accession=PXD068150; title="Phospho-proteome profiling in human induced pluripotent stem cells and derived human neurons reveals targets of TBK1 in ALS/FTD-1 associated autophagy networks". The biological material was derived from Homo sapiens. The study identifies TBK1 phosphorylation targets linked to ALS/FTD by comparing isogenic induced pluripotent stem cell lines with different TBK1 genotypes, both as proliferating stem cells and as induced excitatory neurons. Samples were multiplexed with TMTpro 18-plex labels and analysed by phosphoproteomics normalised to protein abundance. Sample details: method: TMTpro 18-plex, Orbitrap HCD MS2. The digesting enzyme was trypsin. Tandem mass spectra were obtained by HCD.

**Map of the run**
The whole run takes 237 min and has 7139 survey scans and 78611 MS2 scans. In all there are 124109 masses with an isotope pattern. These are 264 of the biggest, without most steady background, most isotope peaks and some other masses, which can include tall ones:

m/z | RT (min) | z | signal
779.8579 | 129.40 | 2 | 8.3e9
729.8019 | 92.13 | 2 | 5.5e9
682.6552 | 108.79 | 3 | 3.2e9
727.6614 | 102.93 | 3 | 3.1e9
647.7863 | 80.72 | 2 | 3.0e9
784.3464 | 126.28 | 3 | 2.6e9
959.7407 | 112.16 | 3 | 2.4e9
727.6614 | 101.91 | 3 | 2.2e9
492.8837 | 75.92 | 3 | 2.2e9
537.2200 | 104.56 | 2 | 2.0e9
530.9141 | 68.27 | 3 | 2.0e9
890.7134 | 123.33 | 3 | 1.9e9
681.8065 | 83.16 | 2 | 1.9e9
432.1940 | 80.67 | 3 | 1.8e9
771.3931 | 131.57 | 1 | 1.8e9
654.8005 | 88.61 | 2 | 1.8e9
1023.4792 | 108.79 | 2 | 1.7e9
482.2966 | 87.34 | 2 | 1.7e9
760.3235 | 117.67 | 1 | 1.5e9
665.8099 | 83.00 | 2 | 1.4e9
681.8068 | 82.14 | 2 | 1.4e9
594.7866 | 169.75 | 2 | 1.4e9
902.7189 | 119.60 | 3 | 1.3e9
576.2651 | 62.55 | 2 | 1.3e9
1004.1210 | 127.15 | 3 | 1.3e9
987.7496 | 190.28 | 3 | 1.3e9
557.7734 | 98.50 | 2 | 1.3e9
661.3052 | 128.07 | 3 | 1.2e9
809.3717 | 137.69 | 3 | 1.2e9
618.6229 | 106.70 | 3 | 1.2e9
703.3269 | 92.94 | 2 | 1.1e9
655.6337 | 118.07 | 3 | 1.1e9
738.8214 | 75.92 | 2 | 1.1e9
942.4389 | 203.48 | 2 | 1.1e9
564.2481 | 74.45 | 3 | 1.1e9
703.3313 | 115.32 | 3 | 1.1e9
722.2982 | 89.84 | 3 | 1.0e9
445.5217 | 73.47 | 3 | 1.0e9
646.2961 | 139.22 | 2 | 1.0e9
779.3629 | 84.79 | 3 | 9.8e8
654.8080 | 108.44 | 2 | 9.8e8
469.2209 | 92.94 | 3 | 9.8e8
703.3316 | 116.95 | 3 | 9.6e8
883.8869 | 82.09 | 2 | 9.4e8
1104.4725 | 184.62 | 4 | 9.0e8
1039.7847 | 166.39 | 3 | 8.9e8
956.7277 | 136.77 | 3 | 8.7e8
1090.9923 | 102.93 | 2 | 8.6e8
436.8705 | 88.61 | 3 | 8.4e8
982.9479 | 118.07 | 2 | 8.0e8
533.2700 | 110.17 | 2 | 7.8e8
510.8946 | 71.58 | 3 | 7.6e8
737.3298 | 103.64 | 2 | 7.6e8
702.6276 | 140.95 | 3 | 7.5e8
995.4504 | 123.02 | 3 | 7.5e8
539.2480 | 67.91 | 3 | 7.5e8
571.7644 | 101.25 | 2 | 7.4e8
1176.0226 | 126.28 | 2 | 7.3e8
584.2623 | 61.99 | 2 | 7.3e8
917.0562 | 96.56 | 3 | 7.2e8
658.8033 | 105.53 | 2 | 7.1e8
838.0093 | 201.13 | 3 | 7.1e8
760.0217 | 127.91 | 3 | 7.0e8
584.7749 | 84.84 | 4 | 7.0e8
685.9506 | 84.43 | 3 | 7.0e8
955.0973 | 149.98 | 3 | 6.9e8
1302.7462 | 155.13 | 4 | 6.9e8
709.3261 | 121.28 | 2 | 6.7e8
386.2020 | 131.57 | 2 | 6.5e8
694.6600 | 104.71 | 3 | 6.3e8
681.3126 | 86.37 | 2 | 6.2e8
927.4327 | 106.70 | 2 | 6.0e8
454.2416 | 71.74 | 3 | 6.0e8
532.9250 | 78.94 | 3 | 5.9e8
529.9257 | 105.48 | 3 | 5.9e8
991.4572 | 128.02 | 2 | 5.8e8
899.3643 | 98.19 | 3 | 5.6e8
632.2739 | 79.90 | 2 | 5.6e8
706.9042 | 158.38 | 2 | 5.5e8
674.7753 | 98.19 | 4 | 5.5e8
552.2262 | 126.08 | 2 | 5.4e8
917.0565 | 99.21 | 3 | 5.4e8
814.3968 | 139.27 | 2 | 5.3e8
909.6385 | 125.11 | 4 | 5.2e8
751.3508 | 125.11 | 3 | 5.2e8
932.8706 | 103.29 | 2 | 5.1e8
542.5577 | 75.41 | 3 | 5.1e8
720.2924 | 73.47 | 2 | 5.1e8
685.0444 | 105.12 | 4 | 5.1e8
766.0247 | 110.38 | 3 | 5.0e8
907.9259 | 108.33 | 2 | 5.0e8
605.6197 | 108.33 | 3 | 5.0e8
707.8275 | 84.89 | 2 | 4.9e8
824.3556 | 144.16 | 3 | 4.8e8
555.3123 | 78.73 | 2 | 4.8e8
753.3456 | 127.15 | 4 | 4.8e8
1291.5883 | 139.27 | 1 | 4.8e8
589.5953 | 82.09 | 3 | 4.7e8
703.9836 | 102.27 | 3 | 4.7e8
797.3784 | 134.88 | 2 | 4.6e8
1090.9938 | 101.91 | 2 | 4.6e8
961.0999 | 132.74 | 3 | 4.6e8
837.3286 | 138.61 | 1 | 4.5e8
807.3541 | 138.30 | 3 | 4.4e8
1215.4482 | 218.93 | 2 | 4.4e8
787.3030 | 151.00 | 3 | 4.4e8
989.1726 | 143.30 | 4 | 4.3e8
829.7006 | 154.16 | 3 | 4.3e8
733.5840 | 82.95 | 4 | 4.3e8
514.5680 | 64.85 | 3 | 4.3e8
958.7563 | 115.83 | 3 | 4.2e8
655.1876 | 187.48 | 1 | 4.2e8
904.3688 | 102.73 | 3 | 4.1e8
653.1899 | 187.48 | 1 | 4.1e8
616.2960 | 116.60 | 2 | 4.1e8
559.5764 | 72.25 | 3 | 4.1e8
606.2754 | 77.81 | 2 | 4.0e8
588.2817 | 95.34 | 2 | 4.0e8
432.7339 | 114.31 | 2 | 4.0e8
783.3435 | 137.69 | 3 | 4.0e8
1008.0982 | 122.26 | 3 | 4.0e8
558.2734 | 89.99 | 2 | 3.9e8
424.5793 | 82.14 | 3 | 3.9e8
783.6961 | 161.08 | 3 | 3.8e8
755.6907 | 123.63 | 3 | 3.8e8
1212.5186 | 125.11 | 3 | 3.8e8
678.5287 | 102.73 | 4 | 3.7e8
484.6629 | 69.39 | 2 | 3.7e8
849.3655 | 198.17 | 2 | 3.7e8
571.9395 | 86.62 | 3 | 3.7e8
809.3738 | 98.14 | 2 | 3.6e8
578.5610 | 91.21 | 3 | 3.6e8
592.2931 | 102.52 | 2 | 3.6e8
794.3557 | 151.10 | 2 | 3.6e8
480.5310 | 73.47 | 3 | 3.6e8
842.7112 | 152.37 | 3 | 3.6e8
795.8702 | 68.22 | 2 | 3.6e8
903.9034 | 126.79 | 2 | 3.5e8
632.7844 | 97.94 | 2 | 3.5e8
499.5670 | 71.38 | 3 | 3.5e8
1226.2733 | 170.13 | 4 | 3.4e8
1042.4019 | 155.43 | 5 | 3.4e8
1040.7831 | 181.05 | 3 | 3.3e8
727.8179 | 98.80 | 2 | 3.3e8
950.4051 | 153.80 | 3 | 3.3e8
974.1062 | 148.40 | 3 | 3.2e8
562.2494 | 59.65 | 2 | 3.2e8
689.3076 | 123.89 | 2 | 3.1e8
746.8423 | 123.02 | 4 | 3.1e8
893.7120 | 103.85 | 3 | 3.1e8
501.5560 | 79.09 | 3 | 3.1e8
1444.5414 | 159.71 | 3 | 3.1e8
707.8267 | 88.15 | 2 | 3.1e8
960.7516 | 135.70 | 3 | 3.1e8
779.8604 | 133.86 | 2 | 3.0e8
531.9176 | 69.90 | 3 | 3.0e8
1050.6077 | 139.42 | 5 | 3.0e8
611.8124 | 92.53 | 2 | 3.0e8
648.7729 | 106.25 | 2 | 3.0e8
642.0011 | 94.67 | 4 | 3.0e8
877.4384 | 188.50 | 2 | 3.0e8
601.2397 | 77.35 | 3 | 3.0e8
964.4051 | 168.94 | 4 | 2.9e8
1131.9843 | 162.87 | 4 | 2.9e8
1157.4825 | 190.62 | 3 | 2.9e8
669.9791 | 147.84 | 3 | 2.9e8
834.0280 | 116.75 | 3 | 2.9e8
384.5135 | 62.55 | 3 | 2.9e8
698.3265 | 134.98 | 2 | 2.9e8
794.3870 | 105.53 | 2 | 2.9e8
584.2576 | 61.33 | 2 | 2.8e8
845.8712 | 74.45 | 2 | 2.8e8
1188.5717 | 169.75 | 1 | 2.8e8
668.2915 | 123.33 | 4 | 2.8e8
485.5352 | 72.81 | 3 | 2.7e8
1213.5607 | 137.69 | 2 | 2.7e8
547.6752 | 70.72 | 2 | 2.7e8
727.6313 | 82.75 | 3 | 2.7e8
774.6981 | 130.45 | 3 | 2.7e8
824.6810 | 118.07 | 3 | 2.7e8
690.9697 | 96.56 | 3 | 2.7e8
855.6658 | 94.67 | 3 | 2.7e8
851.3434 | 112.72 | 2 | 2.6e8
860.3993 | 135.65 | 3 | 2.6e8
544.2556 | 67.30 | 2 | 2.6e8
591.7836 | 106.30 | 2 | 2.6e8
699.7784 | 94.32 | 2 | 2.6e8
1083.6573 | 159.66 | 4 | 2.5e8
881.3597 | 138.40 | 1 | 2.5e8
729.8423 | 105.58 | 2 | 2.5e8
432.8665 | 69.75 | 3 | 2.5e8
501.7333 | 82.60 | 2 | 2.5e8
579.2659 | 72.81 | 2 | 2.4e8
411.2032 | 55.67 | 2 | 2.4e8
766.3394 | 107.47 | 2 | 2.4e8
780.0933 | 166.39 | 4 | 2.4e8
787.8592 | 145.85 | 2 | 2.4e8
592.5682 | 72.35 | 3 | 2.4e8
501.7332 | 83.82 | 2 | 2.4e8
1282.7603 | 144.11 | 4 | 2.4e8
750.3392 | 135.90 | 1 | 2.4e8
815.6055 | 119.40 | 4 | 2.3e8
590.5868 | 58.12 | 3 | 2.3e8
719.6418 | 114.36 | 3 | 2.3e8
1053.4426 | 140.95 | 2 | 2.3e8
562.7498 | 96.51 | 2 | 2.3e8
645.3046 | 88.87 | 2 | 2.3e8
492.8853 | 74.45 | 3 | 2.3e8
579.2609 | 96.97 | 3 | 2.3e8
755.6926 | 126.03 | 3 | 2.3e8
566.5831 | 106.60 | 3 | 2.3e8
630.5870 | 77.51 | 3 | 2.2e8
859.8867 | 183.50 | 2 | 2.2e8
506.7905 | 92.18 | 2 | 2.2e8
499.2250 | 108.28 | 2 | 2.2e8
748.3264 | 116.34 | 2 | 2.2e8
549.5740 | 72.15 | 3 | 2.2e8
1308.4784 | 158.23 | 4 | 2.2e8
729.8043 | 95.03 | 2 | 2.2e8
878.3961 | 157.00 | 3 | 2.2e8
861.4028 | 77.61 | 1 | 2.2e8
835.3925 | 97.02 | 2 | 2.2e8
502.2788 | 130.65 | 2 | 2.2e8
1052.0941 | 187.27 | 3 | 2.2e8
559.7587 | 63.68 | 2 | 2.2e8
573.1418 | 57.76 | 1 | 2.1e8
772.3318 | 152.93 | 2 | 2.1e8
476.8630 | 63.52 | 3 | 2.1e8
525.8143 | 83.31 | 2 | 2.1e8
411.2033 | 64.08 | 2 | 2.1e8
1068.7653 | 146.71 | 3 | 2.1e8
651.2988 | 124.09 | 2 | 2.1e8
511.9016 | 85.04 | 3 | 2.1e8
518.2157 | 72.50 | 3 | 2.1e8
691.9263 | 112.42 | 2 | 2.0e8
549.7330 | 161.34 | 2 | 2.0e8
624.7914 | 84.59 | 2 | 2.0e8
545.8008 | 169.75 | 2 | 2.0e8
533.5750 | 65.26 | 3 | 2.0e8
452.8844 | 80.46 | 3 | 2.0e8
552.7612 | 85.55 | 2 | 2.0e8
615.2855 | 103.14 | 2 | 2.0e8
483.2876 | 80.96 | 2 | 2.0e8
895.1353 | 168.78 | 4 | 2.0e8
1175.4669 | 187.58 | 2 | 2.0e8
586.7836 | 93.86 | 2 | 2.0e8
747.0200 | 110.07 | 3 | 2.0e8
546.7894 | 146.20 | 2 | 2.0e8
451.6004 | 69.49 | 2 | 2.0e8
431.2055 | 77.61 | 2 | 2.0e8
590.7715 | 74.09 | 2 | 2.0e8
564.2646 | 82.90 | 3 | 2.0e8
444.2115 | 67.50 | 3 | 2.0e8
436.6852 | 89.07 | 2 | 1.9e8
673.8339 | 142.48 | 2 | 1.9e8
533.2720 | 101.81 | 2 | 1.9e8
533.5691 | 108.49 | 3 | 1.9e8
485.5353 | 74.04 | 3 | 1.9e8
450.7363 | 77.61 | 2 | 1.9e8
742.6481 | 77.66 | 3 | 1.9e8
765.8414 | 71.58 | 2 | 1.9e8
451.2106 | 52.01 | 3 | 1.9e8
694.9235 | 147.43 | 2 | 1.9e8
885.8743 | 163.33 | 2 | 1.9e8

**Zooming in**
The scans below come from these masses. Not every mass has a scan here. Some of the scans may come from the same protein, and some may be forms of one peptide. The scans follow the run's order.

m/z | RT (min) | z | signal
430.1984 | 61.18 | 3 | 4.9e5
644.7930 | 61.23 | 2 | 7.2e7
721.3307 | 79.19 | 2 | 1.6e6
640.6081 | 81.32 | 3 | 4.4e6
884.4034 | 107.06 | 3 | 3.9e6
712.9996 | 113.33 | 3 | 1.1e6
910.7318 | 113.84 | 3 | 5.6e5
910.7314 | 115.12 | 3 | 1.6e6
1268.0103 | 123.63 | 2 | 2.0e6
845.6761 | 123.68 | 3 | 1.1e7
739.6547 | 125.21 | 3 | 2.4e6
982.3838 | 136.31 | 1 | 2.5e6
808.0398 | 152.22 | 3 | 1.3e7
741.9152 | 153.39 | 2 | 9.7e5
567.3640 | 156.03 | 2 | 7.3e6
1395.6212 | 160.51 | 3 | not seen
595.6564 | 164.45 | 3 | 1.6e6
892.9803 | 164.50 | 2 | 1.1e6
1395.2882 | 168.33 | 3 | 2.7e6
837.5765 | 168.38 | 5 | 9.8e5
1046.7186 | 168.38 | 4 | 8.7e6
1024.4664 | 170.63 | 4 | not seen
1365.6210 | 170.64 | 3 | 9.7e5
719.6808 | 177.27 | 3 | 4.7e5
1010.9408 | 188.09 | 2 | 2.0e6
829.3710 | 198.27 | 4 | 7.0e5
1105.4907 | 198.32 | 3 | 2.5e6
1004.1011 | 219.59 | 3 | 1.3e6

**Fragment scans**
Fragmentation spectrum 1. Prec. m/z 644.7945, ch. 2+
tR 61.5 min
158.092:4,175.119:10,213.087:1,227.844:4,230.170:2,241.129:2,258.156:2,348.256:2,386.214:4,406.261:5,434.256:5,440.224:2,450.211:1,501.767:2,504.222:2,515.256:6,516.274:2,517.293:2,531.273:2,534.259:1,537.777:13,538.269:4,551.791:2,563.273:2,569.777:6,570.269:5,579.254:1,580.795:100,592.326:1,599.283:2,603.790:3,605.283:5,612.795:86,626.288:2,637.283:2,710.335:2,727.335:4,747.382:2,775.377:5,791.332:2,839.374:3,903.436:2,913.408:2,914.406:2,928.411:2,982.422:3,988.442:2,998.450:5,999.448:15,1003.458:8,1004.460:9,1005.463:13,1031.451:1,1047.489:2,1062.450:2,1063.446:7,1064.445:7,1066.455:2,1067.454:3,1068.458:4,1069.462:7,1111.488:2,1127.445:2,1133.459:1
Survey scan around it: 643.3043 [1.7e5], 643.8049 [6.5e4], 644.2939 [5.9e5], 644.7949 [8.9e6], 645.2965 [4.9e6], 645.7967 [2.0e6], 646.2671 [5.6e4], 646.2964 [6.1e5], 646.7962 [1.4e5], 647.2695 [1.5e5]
What each peak is: 158.092 y1-17, 175.119 y1, 258.156 y2-64, 386.214 y3-64, 406.261 a1, 434.256 b1, 450.211 y3, 515.256 y4-64, 517.293 b2-64, 579.254 y4, 612.795 p-64^2, 710.335 b3, 775.377 b4-64, 791.332 y6-64, 839.374 b4, 903.436 b5-64
Peptide call: [TMTpro]-EM[Oxidation]EEQM[Oxidation]R 0.90
Protein: Splicing factor, proline- and glutamine-rich (SFPQ, P23246)

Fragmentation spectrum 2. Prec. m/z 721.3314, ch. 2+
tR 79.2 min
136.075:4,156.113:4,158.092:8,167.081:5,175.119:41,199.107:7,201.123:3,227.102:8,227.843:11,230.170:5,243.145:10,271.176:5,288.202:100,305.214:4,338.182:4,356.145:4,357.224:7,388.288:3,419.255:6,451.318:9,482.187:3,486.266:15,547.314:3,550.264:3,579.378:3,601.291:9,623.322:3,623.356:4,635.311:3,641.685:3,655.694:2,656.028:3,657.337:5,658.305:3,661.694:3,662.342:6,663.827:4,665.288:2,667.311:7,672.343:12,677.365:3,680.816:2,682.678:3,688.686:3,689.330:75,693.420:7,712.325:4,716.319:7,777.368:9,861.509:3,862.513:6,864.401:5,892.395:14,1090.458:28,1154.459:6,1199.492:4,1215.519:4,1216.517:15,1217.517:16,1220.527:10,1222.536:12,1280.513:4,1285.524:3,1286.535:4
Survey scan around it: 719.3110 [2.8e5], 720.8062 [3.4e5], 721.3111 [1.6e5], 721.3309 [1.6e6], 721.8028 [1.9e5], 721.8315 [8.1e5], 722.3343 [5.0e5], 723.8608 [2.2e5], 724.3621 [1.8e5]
What each peak is: 158.092 y1-17, 175.119 y1, 271.176 y2-17, 288.202 y2, 305.214 tag ion, 419.255 b1, 486.266 y4-64, 547.314 b2, 550.264 y4, 601.291 y5-64, 662.342 b3, 665.288 y5, 689.330 p-64^2, 712.325 p-18^2, 716.319 y6-64, 777.368 b4, 864.401 a5, 892.395 b5, 1090.458 b7-64, 1154.459 b7
Peptide call: [TMTpro]-NQDDDM[Oxidation]DIR 0.99
Protein: 1-phosphatidylinositol 3-phosphate 5-kinase (PIKFYVE, Q9Y2I7)

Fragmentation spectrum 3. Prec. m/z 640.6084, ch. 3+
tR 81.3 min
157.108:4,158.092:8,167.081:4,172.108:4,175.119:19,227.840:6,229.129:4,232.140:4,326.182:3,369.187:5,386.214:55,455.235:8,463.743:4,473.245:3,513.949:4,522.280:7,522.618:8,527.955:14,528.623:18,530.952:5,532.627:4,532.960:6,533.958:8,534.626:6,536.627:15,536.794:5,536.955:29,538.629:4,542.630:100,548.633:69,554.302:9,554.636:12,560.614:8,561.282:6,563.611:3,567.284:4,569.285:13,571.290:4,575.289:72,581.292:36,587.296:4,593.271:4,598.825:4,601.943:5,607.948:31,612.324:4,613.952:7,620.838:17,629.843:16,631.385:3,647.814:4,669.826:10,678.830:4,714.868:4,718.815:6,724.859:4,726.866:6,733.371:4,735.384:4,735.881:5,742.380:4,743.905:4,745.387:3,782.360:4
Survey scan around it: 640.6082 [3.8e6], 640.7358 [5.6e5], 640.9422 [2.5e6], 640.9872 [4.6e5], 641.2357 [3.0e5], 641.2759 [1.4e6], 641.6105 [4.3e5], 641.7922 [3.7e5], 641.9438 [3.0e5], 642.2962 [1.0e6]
What each peak is: 157.108 y1-18, 158.092 y1-17, 175.119 y1, 232.140 y2, 369.187 y4-17, 386.214 y4, 455.235 y5-98, 463.743 y9-98^2, 554.302 y6-98, 607.948 p-98^3, 631.385 b3-98, 718.815 b9-98^2
Peptide call: [TMTpro]-RT[Phospho]SS[Phospho]SERVS[Phospho]PGGR 0.25 / [TMTpro]-RTS[Phospho]S[Phospho]SERVS[Phospho]PGGR 0.20 / [TMTpro]-RT[Phospho]SSS[Phospho]ERVS[Phospho]PGGR 0.05 / [TMTpro]-RTSS[Phospho]S[Phospho]ERVS[Phospho]PGGR 0.05 / none of these 0.45
Protein: Echinoderm microtubule-associated protein-like 1 (EML1, O00423), if the peptide is right

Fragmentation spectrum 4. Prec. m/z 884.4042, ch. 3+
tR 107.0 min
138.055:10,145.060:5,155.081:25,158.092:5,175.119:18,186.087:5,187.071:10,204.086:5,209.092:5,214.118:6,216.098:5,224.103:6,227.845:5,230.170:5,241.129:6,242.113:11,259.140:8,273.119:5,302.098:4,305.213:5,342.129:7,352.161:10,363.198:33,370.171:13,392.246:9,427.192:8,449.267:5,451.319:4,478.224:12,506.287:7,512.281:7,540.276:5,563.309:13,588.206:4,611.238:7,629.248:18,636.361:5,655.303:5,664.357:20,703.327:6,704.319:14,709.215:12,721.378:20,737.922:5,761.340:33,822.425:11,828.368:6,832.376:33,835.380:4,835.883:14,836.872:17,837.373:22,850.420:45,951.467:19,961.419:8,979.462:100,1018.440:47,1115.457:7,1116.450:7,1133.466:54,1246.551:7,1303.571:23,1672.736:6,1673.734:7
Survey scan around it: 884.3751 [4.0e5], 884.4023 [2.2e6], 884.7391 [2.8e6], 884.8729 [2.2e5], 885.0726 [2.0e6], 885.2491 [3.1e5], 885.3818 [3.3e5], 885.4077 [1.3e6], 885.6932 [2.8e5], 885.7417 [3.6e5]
What each peak is: 145.060 int. GS, 155.081 int. PG, 158.092 y1-17, 175.119 y1, 186.087 int. QG, 187.071 int. GE, 216.098 int. SQ, 224.103 int. PGS-18, 242.113 int. PGS, 259.140 y2-17, 273.119 int. GSQ, 302.098 int. N[Deamidated]GE, 305.213 tag ion, 342.129 int. PED, 363.198 y3, 370.171 int. PGSQ, 392.246 b1, 427.192 int. PGSQG, 449.267 b2, 478.224 y4, 506.287 b3, 540.276 int. PGSQGL, 563.309 b4, 636.361 a5, 664.357 b5, 704.319 y6, 721.378 b6, 761.340 y7, 822.425 a7, 832.376 y8, 836.872 y17^2, 837.373 y17^2 iso1, 850.420 b7, 951.467 a8, 961.419 y9, 979.462 b8, 1018.440 y10, 1115.457 y11-18, 1116.450 y11-17, 1133.466 y11, 1246.551 y12, 1303.571 y13, 1672.736 y17, 1673.734 y17 iso1
Peptide call: [TMTpro]-SGGGTGEEPGSQGLN[Deamidated]GEAGPEDSTR 0.99
Protein: Protein phosphatase 1G (PPM1G, O15355)

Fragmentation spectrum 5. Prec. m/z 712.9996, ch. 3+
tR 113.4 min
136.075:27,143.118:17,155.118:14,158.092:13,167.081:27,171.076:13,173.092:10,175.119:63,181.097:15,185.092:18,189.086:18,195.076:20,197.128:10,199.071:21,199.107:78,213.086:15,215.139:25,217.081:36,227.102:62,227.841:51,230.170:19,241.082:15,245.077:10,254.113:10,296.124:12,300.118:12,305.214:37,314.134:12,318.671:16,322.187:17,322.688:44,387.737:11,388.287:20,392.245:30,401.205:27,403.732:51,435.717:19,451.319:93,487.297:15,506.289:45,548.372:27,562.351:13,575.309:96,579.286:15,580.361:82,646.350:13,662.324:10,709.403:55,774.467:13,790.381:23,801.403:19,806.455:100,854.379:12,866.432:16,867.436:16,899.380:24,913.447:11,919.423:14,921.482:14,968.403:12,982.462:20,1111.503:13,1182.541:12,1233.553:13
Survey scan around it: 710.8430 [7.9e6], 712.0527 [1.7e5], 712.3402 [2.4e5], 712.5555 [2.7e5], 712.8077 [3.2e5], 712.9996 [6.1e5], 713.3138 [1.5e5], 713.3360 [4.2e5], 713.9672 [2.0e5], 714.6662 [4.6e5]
What each peak is: 296.124 int. PES-18, 305.214 tag ion, 314.134 int. PES, 392.245 b1, 403.732 y4^2, 451.319 y1, 506.289 b2, 562.351 y2-18, 575.309 b3-98, 580.361 y2, 709.403 y3, 801.403 b5-98, 806.455 y4, 899.380 b5, 921.482 y5, 968.403 b6-18, 1233.553 b9-98
Peptide call: [TMTpro]-SNS[Phospho]PESETDPEEK[TMTpro] 0.99
Protein: Pre-mRNA-processing factor 40 homolog B (PRPF40B, Q6NWY9)

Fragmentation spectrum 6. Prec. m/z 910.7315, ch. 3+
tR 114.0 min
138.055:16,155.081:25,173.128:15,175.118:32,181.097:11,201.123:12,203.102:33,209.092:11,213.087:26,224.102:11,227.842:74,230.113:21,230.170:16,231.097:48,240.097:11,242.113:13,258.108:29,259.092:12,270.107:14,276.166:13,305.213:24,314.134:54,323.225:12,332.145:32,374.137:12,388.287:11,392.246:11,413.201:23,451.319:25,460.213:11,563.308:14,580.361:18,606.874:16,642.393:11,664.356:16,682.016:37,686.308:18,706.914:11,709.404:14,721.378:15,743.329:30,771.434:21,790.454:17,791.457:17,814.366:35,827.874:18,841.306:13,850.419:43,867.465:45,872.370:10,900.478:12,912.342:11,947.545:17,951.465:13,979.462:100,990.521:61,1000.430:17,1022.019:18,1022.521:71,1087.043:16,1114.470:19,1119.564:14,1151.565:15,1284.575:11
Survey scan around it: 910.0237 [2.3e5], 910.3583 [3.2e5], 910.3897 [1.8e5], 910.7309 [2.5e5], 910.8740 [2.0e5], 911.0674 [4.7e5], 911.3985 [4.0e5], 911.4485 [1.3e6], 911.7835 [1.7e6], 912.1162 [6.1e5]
Relative to scan 4, the neutral mass is about 78.98 Da heavier. Shared peaks include scan 4's b1, b4, b5, b6, b7, b8 and y1.
What each peak is: 175.118 y1, 224.102 int. PGS-18, 240.097 int. GEA-18, 242.113 int. PGS, 258.108 int. GEA, 276.166 y2, 305.213 tag ion, 392.246 b1, 460.213 y4-98, 563.308 b4, 664.356 b5, 686.308 y6-98, 721.378 b6, 743.329 y7-98, 814.366 y8-98, 841.306 y7, 850.419 b7, 912.342 y8, 951.465 a8, 979.462 b8, 1000.430 y10-98, 1114.470 y11-98, 1284.575 y13-98
Peptide call: [TMTpro]-SGGGTGEEPGSQGLNGEAGPEDS[Phospho]TR 0.95
Protein: Protein phosphatase 1G (PPM1G, O15355)

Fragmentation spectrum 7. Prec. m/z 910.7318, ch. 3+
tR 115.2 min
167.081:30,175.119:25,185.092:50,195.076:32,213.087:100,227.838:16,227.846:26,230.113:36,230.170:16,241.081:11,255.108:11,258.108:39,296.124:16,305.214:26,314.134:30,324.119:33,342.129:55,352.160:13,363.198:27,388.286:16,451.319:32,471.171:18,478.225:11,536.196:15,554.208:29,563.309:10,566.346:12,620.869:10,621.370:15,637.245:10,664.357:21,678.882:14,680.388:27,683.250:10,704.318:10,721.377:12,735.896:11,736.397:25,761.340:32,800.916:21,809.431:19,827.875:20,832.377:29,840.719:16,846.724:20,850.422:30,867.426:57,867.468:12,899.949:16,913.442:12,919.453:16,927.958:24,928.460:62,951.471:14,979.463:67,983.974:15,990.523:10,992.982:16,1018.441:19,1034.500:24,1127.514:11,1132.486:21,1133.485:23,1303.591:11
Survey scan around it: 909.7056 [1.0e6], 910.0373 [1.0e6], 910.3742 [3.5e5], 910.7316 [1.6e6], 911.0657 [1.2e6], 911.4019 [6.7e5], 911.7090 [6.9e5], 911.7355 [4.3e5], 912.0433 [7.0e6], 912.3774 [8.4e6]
Same precursor as scan 6. A modification may sit on another residue here, which would move the fragments between the two sites. Recurring here: that scan's b4, b5, b6, b7, b8 and y1.
What each peak is: 175.119 y1, 258.108 int. GEA, 305.214 tag ion, 324.119 int. PED-18, 342.129 int. PED, 363.198 y3, 478.225 y4, 563.309 b4, 664.357 b5, 704.318 y6, 721.377 b6, 761.340 y7, 832.377 y8, 850.422 b7, 951.471 a8, 979.463 b8, 1018.441 y10, 1132.486 y11, 1133.485 y11 iso1
Peptide call: [TMTpro]-SGGGTGEEPGS[Phospho]QGLNGEAGPEDSTR 0.99
Protein: Protein phosphatase 1G (PPM1G, O15355)

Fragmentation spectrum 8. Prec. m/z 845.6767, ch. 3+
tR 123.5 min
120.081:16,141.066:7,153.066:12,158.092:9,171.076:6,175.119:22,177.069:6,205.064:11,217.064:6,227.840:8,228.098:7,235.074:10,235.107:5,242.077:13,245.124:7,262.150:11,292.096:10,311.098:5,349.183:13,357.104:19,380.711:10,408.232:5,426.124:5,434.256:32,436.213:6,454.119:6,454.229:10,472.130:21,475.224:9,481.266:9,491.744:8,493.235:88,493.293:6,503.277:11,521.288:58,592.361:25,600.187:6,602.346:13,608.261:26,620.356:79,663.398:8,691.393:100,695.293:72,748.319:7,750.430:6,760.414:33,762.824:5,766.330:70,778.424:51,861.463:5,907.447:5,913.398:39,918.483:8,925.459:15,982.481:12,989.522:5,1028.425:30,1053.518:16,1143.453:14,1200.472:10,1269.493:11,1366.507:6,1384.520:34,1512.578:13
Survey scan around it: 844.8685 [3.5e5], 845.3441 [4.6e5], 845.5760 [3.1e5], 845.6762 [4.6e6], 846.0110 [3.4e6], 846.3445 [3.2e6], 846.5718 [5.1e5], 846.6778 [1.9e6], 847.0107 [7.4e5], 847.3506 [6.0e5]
What each peak is: 120.081 imm(F), 158.092 y1-17, 175.119 y1, 177.069 int. M[Oxidation]G-28, 205.064 int. M[Oxidation]G, 217.064 int. SM[Oxidation]-18, 235.074 int. SM[Oxidation], 245.124 y2-17, 262.150 y2, 292.096 int. SM[Oxidation]G, 349.183 y3, 434.256 b1, 436.213 y4, 475.224 y5-18, 493.235 y5, 493.293 a2, 503.277 b2-18, 521.288 b2, 592.361 a3, 602.346 b3-18, 608.261 y6, 620.356 b3, 663.398 a4, 691.393 b4, 695.293 y7, 748.319 y8-18, 750.430 a5, 760.414 b5-18, 766.330 y8, 778.424 b5, 861.463 b6-64, 907.447 b6-18, 913.398 y9, 918.483 b7-64, 925.459 b6, 982.481 b7, 989.522 b8-64, 1028.425 y10, 1053.518 b8, 1143.453 y11, 1200.472 y12, 1269.493 y13-98, 1384.520 y14-98, 1512.578 y16-98
Peptide call: [TMTpro]-ESVASM[Oxidation]GADS[Phospho]GDDFASDGSSSR 0.99
Protein: Golgin subfamily A member 1 (GOLGA1, Q92805)

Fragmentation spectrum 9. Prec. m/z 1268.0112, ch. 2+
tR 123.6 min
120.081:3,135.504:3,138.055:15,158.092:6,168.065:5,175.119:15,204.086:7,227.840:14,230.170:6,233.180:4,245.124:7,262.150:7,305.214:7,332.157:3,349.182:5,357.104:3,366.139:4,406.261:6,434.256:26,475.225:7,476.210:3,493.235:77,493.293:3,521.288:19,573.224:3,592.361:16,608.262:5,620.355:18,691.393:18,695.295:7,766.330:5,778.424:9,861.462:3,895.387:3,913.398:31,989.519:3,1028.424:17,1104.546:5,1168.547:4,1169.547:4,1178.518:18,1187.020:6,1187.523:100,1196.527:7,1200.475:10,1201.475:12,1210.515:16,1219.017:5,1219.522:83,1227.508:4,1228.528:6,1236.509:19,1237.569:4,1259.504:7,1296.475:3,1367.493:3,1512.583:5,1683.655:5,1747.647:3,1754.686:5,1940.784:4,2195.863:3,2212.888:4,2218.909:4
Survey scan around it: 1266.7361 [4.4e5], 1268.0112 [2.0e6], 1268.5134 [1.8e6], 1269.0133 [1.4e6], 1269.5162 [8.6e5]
Same neutral mass as scan 8, in a different charge state and at about the same time. The peaks in common include that scan's y3, y5, y6, y7, y8, y9, y10 and y12.
What each peak is: 120.081 imm(F), 158.092 y1-17, 175.119 y1, 245.124 y2-17, 262.150 y2, 305.214 tag ion, 332.157 y3-17, 349.182 y3, 406.261 a1, 434.256 b1, 475.225 y5-18, 476.210 y5-17, 493.235 y5, 493.293 a2, 521.288 b2, 592.361 a3, 608.262 y6, 620.355 b3, 691.393 b4, 695.295 y7, 766.330 y8, 778.424 b5, 861.462 b6-64, 895.387 y9-18, 913.398 y9, 989.519 b8-64, 1028.424 y10, 1104.546 b9-64, 1168.547 b9, 1169.547 b9 iso1, 1200.475 y12, 1201.475 y12 iso1, 1219.017 p-98^2, 1237.569 b10-98, 1259.504 p-17^2, 1512.583 y16-98
Peptide call: [TMTpro]-ESVASM[Oxidation]GADS[Phospho]GDDFASDGSSSR 0.99
Protein: Golgin subfamily A member 1 (GOLGA1, Q92805)

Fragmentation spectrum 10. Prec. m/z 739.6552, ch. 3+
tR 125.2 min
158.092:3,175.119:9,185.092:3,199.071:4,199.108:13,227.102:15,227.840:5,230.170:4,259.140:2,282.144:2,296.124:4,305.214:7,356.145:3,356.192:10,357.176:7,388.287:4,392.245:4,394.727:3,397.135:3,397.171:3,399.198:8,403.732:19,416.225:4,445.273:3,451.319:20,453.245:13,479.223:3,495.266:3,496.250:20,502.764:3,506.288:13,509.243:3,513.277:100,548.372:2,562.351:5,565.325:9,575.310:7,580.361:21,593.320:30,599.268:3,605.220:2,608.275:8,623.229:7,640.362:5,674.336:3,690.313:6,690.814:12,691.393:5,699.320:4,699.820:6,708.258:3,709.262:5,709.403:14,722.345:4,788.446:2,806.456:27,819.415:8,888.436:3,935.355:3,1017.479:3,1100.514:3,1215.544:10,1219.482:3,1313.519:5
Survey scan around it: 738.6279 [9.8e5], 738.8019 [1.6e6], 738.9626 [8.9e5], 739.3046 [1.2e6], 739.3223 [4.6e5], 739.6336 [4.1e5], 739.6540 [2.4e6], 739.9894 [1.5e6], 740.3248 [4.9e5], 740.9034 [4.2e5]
Against scan 5, this peptide measures about 79.97 Da heavier. Shared peaks include scan 5's b1, b2, y1, y2, y3, y4 and y4^2.
What each peak is: 305.214 tag ion, 356.145 int. PEE, 392.245 b1, 394.727 y4-18^2, 403.732 y4^2, 451.319 y1, 502.764 y6-98^2, 506.288 b2, 562.351 y2-18, 565.325 a3, 575.310 b3-18, 580.361 y2, 593.320 b3, 691.393 y3-18, 709.403 y3, 788.446 y4-18, 806.456 y4, 819.415 b5, 888.436 b6-98, 1017.479 b7-98, 1313.519 b9-98
Peptide call: [TMTpro]-SNSPES[Phospho]ET[Phospho]DPEEK[TMTpro] 0.99
Protein: Pre-mRNA-processing factor 40 homolog B (PRPF40B, Q6NWY9)

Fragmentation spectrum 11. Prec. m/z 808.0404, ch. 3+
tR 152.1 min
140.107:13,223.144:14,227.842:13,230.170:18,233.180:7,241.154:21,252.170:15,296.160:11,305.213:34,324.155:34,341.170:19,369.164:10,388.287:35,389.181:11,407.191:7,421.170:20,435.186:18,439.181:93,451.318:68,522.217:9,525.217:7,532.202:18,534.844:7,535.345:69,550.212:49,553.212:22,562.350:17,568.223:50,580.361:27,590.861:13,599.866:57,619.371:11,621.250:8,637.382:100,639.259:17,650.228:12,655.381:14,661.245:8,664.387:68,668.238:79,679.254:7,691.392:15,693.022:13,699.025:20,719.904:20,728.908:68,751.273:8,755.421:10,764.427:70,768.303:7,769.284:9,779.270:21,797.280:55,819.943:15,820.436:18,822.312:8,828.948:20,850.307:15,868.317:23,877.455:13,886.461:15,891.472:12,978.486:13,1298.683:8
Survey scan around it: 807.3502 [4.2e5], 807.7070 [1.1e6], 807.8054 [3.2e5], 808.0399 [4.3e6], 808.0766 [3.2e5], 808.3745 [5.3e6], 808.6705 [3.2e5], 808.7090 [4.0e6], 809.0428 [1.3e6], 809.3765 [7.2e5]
What each peak is: -
Peptide call: unknown

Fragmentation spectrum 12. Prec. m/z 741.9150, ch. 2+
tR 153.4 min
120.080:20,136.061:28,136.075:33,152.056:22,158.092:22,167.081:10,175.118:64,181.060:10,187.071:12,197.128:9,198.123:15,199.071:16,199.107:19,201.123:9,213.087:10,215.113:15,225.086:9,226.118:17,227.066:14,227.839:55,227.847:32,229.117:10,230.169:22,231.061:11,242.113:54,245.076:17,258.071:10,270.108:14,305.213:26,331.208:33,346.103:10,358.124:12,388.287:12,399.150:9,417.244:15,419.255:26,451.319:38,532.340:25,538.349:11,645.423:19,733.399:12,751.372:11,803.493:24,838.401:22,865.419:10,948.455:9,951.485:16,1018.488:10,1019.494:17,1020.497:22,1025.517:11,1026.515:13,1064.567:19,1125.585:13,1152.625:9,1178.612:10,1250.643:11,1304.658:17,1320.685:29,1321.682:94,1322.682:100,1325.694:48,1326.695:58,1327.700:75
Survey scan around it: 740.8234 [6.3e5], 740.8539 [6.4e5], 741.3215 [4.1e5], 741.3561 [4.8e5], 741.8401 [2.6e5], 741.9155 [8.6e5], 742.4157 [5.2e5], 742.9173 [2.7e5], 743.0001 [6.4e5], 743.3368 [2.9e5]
What each peak is: 136.075 imm(Y), 158.092 y1-17, 175.118 y1, 215.113 y2-17, 305.213 tag ion, 331.208 y3, 419.255 b1, 532.340 b2, 645.423 b3, 733.399 p-17^2, 751.372 y7, 803.493 b5, 838.401 y8, 951.485 y9, 1064.567 y10, 1152.625 b8
Peptide call: [TMTpro]-NLLSAYGEVGR 0.99
Protein: Activator of basal transcription 1 (ABT1, Q9ULW3)

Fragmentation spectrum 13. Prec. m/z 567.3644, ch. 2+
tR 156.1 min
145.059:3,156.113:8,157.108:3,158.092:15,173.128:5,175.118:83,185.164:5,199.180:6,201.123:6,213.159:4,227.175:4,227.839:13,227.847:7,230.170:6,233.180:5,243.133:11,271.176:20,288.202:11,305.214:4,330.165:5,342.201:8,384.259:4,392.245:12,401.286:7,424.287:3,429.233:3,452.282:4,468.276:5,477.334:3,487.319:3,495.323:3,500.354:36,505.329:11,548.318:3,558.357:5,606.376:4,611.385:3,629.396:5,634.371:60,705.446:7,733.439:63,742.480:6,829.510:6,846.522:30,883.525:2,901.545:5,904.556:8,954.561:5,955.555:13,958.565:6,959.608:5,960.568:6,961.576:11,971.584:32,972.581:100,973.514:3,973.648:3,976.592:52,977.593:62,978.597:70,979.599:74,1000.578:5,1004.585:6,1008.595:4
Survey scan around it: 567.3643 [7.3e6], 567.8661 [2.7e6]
What each peak is: 157.108 y1-18, 158.092 y1-17, 175.118 y1, 271.176 y2-17, 288.202 y2, 305.214 tag ion, 342.201 int. LEV, 384.259 y3-17, 392.245 b1, 401.286 y3, 477.334 a2, 487.319 b2-18, 500.354 y4, 505.329 b2, 558.357 p-18^2, 606.376 a3, 611.385 y5-18, 629.396 y5, 634.371 b3, 705.446 a4, 733.439 b4, 742.480 y6, 846.522 b5, 959.608 b6
Peptide call: [TMTpro]-SLEVILR 0.99
Protein: DNA replication licensing factor MCM6 (MCM6, Q14566)

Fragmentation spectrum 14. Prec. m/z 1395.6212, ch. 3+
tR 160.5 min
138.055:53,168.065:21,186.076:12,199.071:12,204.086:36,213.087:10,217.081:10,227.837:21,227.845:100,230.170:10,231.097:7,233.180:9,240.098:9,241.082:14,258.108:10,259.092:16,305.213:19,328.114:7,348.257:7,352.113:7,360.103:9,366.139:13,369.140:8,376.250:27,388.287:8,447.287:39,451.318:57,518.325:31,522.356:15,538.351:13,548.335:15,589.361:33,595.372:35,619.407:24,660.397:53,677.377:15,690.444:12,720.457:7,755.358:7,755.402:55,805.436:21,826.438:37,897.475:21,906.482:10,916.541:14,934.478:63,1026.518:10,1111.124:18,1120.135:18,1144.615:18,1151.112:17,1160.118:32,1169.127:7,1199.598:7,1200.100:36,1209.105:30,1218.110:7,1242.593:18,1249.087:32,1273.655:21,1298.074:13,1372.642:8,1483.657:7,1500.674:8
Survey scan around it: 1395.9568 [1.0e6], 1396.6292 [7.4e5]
What each peak is: 305.213 tag ion, 348.257 a1, 376.250 b1, 447.287 b2, 451.318 y1, 538.351 y2, 548.335 b3, 595.372 y3, 677.377 b4, 755.402 y4, 805.436 b5, 826.438 y5, 897.475 y6, 906.482 a6, 934.478 b6, 1026.518 y7, 1144.615 b8, 1242.593 y9, 1273.655 b9, 1483.657 y11-17, 1500.674 y11
Peptide call: [TMTpro]-AATEQEPLEGT[Phospho]EQTLDAEEEQEESEEAAC[Carbamidomethyl]GSK[TMTpro] at M+1 0.60 / [TMTpro]-AATEQEPLEGTEQT[Phospho]LDAEEEQEESEEAAC[Carbamidomethyl]GSK[TMTpro] at M+1 0.40
Protein: Activator of basal transcription 1 (ABT1, Q9ULW3)

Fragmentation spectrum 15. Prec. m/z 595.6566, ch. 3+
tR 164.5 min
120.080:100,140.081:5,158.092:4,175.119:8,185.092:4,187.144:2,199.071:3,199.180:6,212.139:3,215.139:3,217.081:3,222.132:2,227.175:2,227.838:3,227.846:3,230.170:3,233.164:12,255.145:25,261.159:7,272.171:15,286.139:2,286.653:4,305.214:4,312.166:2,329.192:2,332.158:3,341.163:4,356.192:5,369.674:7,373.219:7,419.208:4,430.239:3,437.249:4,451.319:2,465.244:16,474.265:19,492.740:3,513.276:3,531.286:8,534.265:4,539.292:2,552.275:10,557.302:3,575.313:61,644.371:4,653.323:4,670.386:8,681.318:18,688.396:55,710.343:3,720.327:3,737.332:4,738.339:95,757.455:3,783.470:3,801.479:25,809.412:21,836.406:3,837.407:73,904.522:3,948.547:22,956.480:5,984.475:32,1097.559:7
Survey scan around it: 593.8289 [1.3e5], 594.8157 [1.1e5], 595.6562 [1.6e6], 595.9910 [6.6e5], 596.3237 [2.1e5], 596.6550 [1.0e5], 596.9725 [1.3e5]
What each peak is: 120.080 imm(F), 158.092 y1-17, 175.119 y1, 187.144 int. LT-28, 199.071 int. SE-18, 199.180 int. LL-28, 215.139 int. LT, 217.081 int. SE, 227.175 int. LL, 233.164 int. FL-28, 255.145 y2-17, 261.159 int. FL, 272.171 y2, 286.139 int. EGV, 305.214 tag ion, 356.192 y3-17, 373.219 y3, 437.249 a1, 465.244 b1, 474.265 y4, 534.265 b2-18, 552.275 b2, 557.302 y5-18, 575.313 y5, 653.323 a3, 670.386 y6-18, 681.318 b3, 688.396 y6, 710.343 a4, 720.327 b4-18, 738.339 b4, 783.470 y7-18, 801.479 y7, 809.412 a5, 837.407 b5, 948.547 y8, 956.480 a6, 984.475 b6, 1097.559 b7
Peptide call: [TMTpro]-C[Carbamidomethyl]SEGVFLLTTTPR 0.99
Protein: Splicing factor, proline- and glutamine-rich (SFPQ, P23246)

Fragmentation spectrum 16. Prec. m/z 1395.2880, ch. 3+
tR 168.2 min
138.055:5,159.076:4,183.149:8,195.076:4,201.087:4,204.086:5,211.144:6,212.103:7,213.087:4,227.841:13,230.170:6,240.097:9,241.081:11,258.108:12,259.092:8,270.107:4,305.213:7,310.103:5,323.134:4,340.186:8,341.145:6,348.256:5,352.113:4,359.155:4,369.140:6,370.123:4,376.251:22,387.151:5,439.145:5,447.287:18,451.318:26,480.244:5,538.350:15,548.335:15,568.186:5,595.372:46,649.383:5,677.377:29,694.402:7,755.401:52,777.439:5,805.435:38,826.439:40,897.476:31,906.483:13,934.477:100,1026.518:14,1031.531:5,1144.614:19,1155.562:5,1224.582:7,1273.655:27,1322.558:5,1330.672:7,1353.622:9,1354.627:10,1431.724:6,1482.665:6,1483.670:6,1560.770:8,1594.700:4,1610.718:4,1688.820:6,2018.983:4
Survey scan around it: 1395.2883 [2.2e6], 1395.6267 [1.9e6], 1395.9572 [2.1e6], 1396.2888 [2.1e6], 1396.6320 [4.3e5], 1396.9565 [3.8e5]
What each peak is: 159.076 int. GT, 183.149 int. PL-28, 201.087 int. AE, 211.144 int. PL, 240.097 int. EQ-18, 241.081 int. EE-18, 258.108 int. EQ, 259.092 int. EE, 305.213 tag ion, 340.186 int. EPL, 341.145 int. TEQ-18, 348.256 a1, 359.155 int. TEQ, 369.140 int. EQE-18, 376.251 b1, 387.151 int. EQE, 447.287 b2, 451.318 y1, 538.350 y2, 548.335 b3, 595.372 y3, 649.383 a4, 677.377 b4, 755.401 y4, 777.439 a5, 805.435 b5, 826.439 y5, 897.476 y6, 906.483 a6, 934.477 b6, 1026.518 y7, 1031.531 b7, 1144.614 b8, 1155.562 y8, 1224.582 y9-98, 1273.655 b9, 1322.558 y9, 1330.672 b10, 1353.622 y10-98, 1354.627 y10-98 iso1, 1431.724 b11, 1482.665 y11-98, 1483.670 y11-98 iso1, 1560.770 b12, 1610.718 y12-98, 1688.820 b13
Peptide call: [TMTpro]-AATEQEPLEGTEQTLDAEEEQEES[Phospho]EEAAC[Carbamidomethyl]GSK[TMTpro] 0.99
Protein: Activator of basal transcription 1 (ABT1, Q9ULW3)

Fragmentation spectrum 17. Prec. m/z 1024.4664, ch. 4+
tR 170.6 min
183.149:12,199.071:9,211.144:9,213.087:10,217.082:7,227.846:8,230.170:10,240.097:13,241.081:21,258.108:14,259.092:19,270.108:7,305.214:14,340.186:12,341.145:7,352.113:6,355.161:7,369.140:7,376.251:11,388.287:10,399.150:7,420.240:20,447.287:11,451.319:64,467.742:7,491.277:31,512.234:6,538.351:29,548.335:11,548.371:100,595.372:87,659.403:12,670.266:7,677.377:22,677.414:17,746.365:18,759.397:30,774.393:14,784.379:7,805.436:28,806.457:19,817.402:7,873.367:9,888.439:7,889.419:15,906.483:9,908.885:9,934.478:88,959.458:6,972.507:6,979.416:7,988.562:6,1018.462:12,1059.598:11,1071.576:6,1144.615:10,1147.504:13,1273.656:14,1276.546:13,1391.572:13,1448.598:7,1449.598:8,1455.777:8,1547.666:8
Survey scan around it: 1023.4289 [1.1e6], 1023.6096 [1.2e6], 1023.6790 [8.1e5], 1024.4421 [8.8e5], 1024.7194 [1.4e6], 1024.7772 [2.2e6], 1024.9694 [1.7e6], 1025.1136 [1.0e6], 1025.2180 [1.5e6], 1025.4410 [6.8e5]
What each peak is: 305.214 tag ion, 340.186 int. EPL, 355.161 int. QEP, 376.251 b1, 447.287 b2, 451.319 y1, 538.351 y2, 548.335 b3, 595.372 y3, 677.377 b4, 746.365 y4, 805.436 b5, 817.402 y5, 888.439 y6, 906.483 a6, 934.478 b6, 1144.615 b8, 1273.656 b9
Peptide call: [TMTpro]-AATEQEPLEGTEQTLDAEEEQEESEEAAC[Trioxidation]GSK[TMTpro] 0.40 / none of these 0.60
Protein: Activator of basal transcription 1 (ABT1, Q9ULW3), if the peptide is right

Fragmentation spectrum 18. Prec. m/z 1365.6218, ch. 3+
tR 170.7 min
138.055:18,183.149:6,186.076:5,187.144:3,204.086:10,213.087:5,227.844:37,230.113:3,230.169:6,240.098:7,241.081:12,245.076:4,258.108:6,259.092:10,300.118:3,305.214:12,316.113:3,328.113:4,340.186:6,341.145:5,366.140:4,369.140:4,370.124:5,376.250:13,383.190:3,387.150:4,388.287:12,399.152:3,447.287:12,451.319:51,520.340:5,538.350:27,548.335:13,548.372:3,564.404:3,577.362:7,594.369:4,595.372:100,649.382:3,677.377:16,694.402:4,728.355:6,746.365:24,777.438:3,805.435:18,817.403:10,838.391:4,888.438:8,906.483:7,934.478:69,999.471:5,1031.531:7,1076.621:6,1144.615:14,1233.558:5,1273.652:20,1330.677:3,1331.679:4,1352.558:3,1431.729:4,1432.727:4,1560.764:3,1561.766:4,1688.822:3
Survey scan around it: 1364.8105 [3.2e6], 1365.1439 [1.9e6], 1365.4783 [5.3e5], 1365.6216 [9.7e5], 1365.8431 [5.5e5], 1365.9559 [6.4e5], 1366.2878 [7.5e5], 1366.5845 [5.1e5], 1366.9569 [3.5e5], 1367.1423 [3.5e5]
Compared with scan 16, this peptide measures about 89.00 Da lighter. Recurring here: scan 16's b9, b10, b11, b12, b13, y1, y2 and y3. Moved by the same mass: scan 16's y9 to 1233.558.
What each peak is: 230.113 int. QT, 240.098 int. EQ-18, 241.081 int. EE-18, 258.108 int. EQ, 259.092 int. EE, 305.214 tag ion, 316.113 int. DAE, 340.186 int. EPL, 369.140 int. EQE-18, 376.250 b1, 387.150 int. EQE, 447.287 b2, 451.319 y1, 520.340 a3, 538.350 y2, 548.335 b3, 577.362 y3-18, 595.372 y3, 649.382 a4, 677.377 b4, 728.355 y4-18, 746.365 y4, 777.438 a5, 805.435 b5, 817.403 y5, 888.438 y6, 906.483 a6, 934.478 b6, 999.471 y7-18, 1031.531 b7, 1144.615 b8, 1233.558 y9, 1273.652 b9, 1330.677 b10, 1331.679 b10 iso1, 1431.729 b11, 1432.727 b11 iso1, 1560.764 b12, 1561.766 b12 iso1, 1688.822 b13
Peptide call: [TMTpro]-AATEQEPLEGTEQTLDAEEEQEESEEAAC[Trioxidation]GSK[TMTpro] 0.90
Protein: Activator of basal transcription 1 (ABT1, Q9ULW3)

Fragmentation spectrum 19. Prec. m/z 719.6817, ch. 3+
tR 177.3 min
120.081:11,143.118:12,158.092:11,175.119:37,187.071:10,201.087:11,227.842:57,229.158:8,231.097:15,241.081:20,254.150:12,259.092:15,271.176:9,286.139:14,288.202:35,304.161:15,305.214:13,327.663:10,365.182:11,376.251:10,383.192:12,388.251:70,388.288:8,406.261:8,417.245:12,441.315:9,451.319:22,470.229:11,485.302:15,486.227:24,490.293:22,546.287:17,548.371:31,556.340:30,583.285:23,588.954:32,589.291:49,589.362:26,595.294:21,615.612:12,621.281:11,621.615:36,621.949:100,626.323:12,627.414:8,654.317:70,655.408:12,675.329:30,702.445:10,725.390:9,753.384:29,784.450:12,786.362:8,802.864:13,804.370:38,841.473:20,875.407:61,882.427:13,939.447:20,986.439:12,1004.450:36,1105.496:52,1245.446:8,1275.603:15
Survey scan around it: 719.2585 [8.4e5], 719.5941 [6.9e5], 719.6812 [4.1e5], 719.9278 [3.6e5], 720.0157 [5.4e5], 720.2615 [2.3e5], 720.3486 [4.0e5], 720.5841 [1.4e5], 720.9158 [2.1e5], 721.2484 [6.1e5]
What each peak is: 158.092 y1-17, 175.119 y1, 187.071 int. EG, 201.087 int. EA, 231.097 int. TE, 241.081 int. EE-18, 259.092 int. EE, 271.176 y2-17, 286.139 int. VEG, 288.202 y2, 305.214 tag ion, 417.245 y3, 485.302 b2-98, 486.227 b1, 546.287 y4, 556.340 b3-98, 583.285 b2, 626.323 a3, 654.317 b3, 655.408 b4-98, 675.329 y5, 725.390 a4, 753.384 b4, 784.450 b5-98, 786.362 y6-18, 804.370 y6, 841.473 b6-98, 875.407 y7, 882.427 b5, 939.447 b6, 986.439 y8-18, 1004.450 y8, 1105.496 y9, 1275.603 y11
Peptide call: [TMTpro]-T[Phospho]PAVEGLTEAEEEELR 0.99
Protein: Tumor protein D54 (TPD52L2, O43399)

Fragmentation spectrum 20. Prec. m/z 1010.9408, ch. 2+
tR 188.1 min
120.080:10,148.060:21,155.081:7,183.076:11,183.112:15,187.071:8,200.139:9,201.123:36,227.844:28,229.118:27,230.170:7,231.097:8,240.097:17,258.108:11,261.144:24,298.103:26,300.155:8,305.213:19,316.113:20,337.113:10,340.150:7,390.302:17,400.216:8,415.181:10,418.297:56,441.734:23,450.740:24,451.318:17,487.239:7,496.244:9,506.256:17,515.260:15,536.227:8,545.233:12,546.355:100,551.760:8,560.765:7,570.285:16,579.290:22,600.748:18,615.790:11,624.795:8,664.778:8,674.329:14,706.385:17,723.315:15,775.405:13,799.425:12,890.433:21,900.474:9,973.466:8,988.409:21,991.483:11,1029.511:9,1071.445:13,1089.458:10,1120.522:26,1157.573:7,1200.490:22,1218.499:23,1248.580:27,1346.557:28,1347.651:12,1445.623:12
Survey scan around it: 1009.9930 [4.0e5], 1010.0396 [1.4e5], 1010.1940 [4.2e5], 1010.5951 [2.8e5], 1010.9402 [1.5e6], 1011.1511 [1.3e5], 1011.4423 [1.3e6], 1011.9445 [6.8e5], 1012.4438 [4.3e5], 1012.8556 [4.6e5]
What each peak is: 148.060 y1, 187.071 int. AD, 201.123 int. VE-28, 229.118 int. VE, 231.097 int. TE, 240.097 int. EQ-18, 258.108 int. EQ, 261.144 y2, 298.103 int. EAD-18, 300.155 int. VEA, 305.213 tag ion, 316.113 int. EAD, 390.302 a1, 415.181 int. VEAD, 418.297 b1, 546.355 b2, 706.385 b3, 775.405 b4-98, 890.433 b5-98, 988.409 b5, 991.483 b6-98, 1071.445 b6-18, 1089.458 b6, 1120.522 b7-98, 1200.490 b7-18, 1218.499 b7, 1248.580 b8-98, 1346.557 b8, 1347.651 b9-98, 1445.623 b9
Peptide call: [TMTpro]-LQC[Carbamidomethyl]S[Phospho]DTEQVEADLE 0.99
Protein: Monoacylglycerol lipase ABHD2 (ABHD2, P08910)

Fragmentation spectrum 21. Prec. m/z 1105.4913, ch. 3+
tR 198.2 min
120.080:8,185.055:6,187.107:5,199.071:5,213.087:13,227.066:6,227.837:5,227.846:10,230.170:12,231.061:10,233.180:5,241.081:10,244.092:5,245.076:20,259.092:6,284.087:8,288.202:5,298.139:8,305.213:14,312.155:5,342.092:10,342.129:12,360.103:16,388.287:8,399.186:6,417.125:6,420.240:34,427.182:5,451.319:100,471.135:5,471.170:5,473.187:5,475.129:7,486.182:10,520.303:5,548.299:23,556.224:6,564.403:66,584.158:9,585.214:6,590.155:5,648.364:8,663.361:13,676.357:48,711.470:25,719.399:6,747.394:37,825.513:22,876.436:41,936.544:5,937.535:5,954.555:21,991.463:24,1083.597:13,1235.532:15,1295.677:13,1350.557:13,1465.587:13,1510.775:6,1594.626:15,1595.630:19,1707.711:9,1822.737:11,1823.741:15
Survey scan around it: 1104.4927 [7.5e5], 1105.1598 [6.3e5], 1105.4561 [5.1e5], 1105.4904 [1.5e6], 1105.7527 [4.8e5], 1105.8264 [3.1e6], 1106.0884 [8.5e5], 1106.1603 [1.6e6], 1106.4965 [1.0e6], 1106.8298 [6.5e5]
What each peak is: 120.080 imm(F), 227.066 int. ED-18, 231.061 int. DD, 241.081 int. EE-18, 244.092 int. EN, 245.076 int. ED, 259.092 int. EE, 305.213 tag ion, 342.092 int. EDD-18, 360.103 int. EDD, 420.240 b1, 451.319 y1, 473.187 int. DDEL, 475.129 int. DDED, 520.303 a2, 548.299 b2, 564.403 y2, 648.364 a3, 676.357 b3, 711.470 y3, 719.399 a4, 747.394 b4, 825.513 y4, 876.436 b5, 936.544 y5-18, 937.535 y5-17, 954.555 y5, 991.463 b6, 1083.597 y6, 1235.532 b8, 1295.677 y8-98, 1350.557 b9, 1465.587 b10, 1594.626 b11, 1595.630 b11 iso1, 1707.711 b12, 1822.737 b13, 1823.741 b13 iso1
Peptide call: [TMTpro]-DQQAEDDEDDELDVT[Phospho]EEENFLK[TMTpro] 0.99
Protein: CBY1-interacting BAR domain-containing protein 1 (CIBAR1, A1XBS5)

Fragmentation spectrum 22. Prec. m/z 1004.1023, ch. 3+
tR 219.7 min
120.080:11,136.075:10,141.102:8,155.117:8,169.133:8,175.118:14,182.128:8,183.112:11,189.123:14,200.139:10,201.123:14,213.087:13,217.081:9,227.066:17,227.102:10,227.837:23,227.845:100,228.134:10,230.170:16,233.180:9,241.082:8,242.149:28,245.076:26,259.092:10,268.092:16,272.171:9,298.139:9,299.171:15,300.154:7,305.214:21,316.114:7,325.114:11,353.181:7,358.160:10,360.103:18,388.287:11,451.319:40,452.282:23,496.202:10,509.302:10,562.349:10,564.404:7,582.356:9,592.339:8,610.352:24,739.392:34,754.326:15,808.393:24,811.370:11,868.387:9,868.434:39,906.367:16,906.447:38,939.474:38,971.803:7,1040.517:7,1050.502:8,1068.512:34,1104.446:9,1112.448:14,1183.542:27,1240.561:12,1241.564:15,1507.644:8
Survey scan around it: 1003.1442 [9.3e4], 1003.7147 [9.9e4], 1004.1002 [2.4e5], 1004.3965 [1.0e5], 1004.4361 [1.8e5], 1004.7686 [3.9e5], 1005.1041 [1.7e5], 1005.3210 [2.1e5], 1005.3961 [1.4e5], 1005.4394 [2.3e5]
What each peak is: 120.080 imm(F), 189.123 y2, 299.171 y3-18, 300.154 y3-17, 305.214 tag ion, 316.114 int. AED, 358.160 int. LDE, 360.103 int. DED, 452.282 b1, 509.302 b2, 582.356 a3, 592.339 b3-18, 610.352 b3, 739.392 b4, 868.434 b5, 939.474 b6, 1040.517 a7, 1050.502 b7-18, 1068.512 b7, 1183.542 b8, 1240.561 b9, 1241.564 b9 iso1
Peptide call: [TMTpro]-FGTEEAEDGTS[Phospho]DLDEDEDLQIQVA 0.60 / [TMTpro]-FGTEEAEDGT[Phospho]SDLDEDEDLQIQVA 0.30
Protein: Coiled-coil domain-containing protein 102A (CCDC102A, Q96A19)

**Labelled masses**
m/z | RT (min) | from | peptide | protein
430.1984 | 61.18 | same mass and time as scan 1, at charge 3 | [TMTpro]-EM[Oxidation]EEQM[Oxidation]R | SFPQ
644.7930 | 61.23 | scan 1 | [TMTpro]-EM[Oxidation]EEQM[Oxidation]R | SFPQ
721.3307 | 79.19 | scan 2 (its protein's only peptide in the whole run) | [TMTpro]-NQDDDM[Oxidation]DIR | PIKFYVE (rests on one peptide)
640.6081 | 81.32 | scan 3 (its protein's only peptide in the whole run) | [TMTpro]-RT[Phospho]SS[Phospho]SERVS[Phospho]PGGR (only a guess) | EML1, if the peptide is right (rests on one peptide)
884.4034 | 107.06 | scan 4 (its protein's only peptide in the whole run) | [TMTpro]-SGGGTGEEPGSQGLN[Deamidated]GEAGPEDSTR | PPM1G (rests on one peptide)
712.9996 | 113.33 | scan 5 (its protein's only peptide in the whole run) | [TMTpro]-SNS[Phospho]PESETDPEEK[TMTpro] | PRPF40B (rests on one peptide)
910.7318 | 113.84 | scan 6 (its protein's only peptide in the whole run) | [TMTpro]-SGGGTGEEPGSQGLNGEAGPEDS[Phospho]TR | PPM1G (rests on one peptide)
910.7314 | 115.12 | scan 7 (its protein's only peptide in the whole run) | [TMTpro]-SGGGTGEEPGS[Phospho]QGLNGEAGPEDSTR | PPM1G (rests on one peptide)
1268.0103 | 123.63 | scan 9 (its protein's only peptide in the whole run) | [TMTpro]-ESVASM[Oxidation]GADS[Phospho]GDDFASDGSSSR | GOLGA1 (rests on one peptide)
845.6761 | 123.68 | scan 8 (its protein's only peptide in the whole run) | [TMTpro]-ESVASM[Oxidation]GADS[Phospho]GDDFASDGSSSR | GOLGA1 (rests on one peptide)
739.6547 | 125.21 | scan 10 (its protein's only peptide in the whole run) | [TMTpro]-SNSPES[Phospho]ET[Phospho]DPEEK[TMTpro] | PRPF40B (rests on one peptide)
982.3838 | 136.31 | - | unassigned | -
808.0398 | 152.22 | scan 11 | unassigned | -
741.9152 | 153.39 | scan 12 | [TMTpro]-NLLSAYGEVGR | ABT1
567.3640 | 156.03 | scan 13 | [TMTpro]-SLEVILR | MCM6
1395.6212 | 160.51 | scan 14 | [TMTpro]-AATEQEPLEGT[Phospho]EQTLDAEEEQEESEEAAC[Carbamidomethyl]GSK[TMTpro] at M+1 (site uncertain) | ABT1
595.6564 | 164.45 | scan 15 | [TMTpro]-C[Carbamidomethyl]SEGVFLLTTTPR | SFPQ
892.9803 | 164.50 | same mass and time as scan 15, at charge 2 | [TMTpro]-C[Carbamidomethyl]SEGVFLLTTTPR | SFPQ
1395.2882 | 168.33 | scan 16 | [TMTpro]-AATEQEPLEGTEQTLDAEEEQEES[Phospho]EEAAC[Carbamidomethyl]GSK[TMTpro] | ABT1
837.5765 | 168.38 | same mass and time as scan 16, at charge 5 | [TMTpro]-AATEQEPLEGTEQTLDAEEEQEES[Phospho]EEAAC[Carbamidomethyl]GSK[TMTpro] | ABT1
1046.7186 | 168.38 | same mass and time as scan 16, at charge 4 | [TMTpro]-AATEQEPLEGTEQTLDAEEEQEES[Phospho]EEAAC[Carbamidomethyl]GSK[TMTpro] | ABT1
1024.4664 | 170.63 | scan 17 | [TMTpro]-AATEQEPLEGTEQTLDAEEEQEESEEAAC[Trioxidation]GSK[TMTpro] (only a guess) | ABT1, if the peptide is right
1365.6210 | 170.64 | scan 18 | [TMTpro]-AATEQEPLEGTEQTLDAEEEQEESEEAAC[Trioxidation]GSK[TMTpro] | ABT1
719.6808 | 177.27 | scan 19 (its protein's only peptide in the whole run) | [TMTpro]-T[Phospho]PAVEGLTEAEEEELR | TPD52L2 (rests on one peptide)
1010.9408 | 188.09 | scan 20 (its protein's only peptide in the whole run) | [TMTpro]-LQC[Carbamidomethyl]S[Phospho]DTEQVEADLE | ABHD2 (rests on one peptide)
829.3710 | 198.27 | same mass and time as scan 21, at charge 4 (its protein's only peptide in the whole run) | [TMTpro]-DQQAEDDEDDELDVT[Phospho]EEENFLK[TMTpro] | CIBAR1 (rests on one peptide)
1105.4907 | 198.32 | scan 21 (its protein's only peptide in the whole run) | [TMTpro]-DQQAEDDEDDELDVT[Phospho]EEENFLK[TMTpro] | CIBAR1 (rests on one peptide)
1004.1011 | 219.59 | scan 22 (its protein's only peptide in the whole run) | [TMTpro]-FGTEEAEDGTS[Phospho]DLDEDEDLQIQVA (site uncertain) | CCDC102A (rests on one peptide)

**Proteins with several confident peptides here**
- Scans 1 and 15: 2 peptides of Splicing factor, proline- and glutamine-rich (SFPQ, P23246). These scans cover residues 431-443 and 584-590 of its 707 residues.
- Scans 12, 14, 16 and 18: 2 peptides of Activator of basal transcription 1 (ABT1, Q9ULW3). These scans cover residues 9-40 and 64-74 of its 272 residues. Scan 17 may belong here too.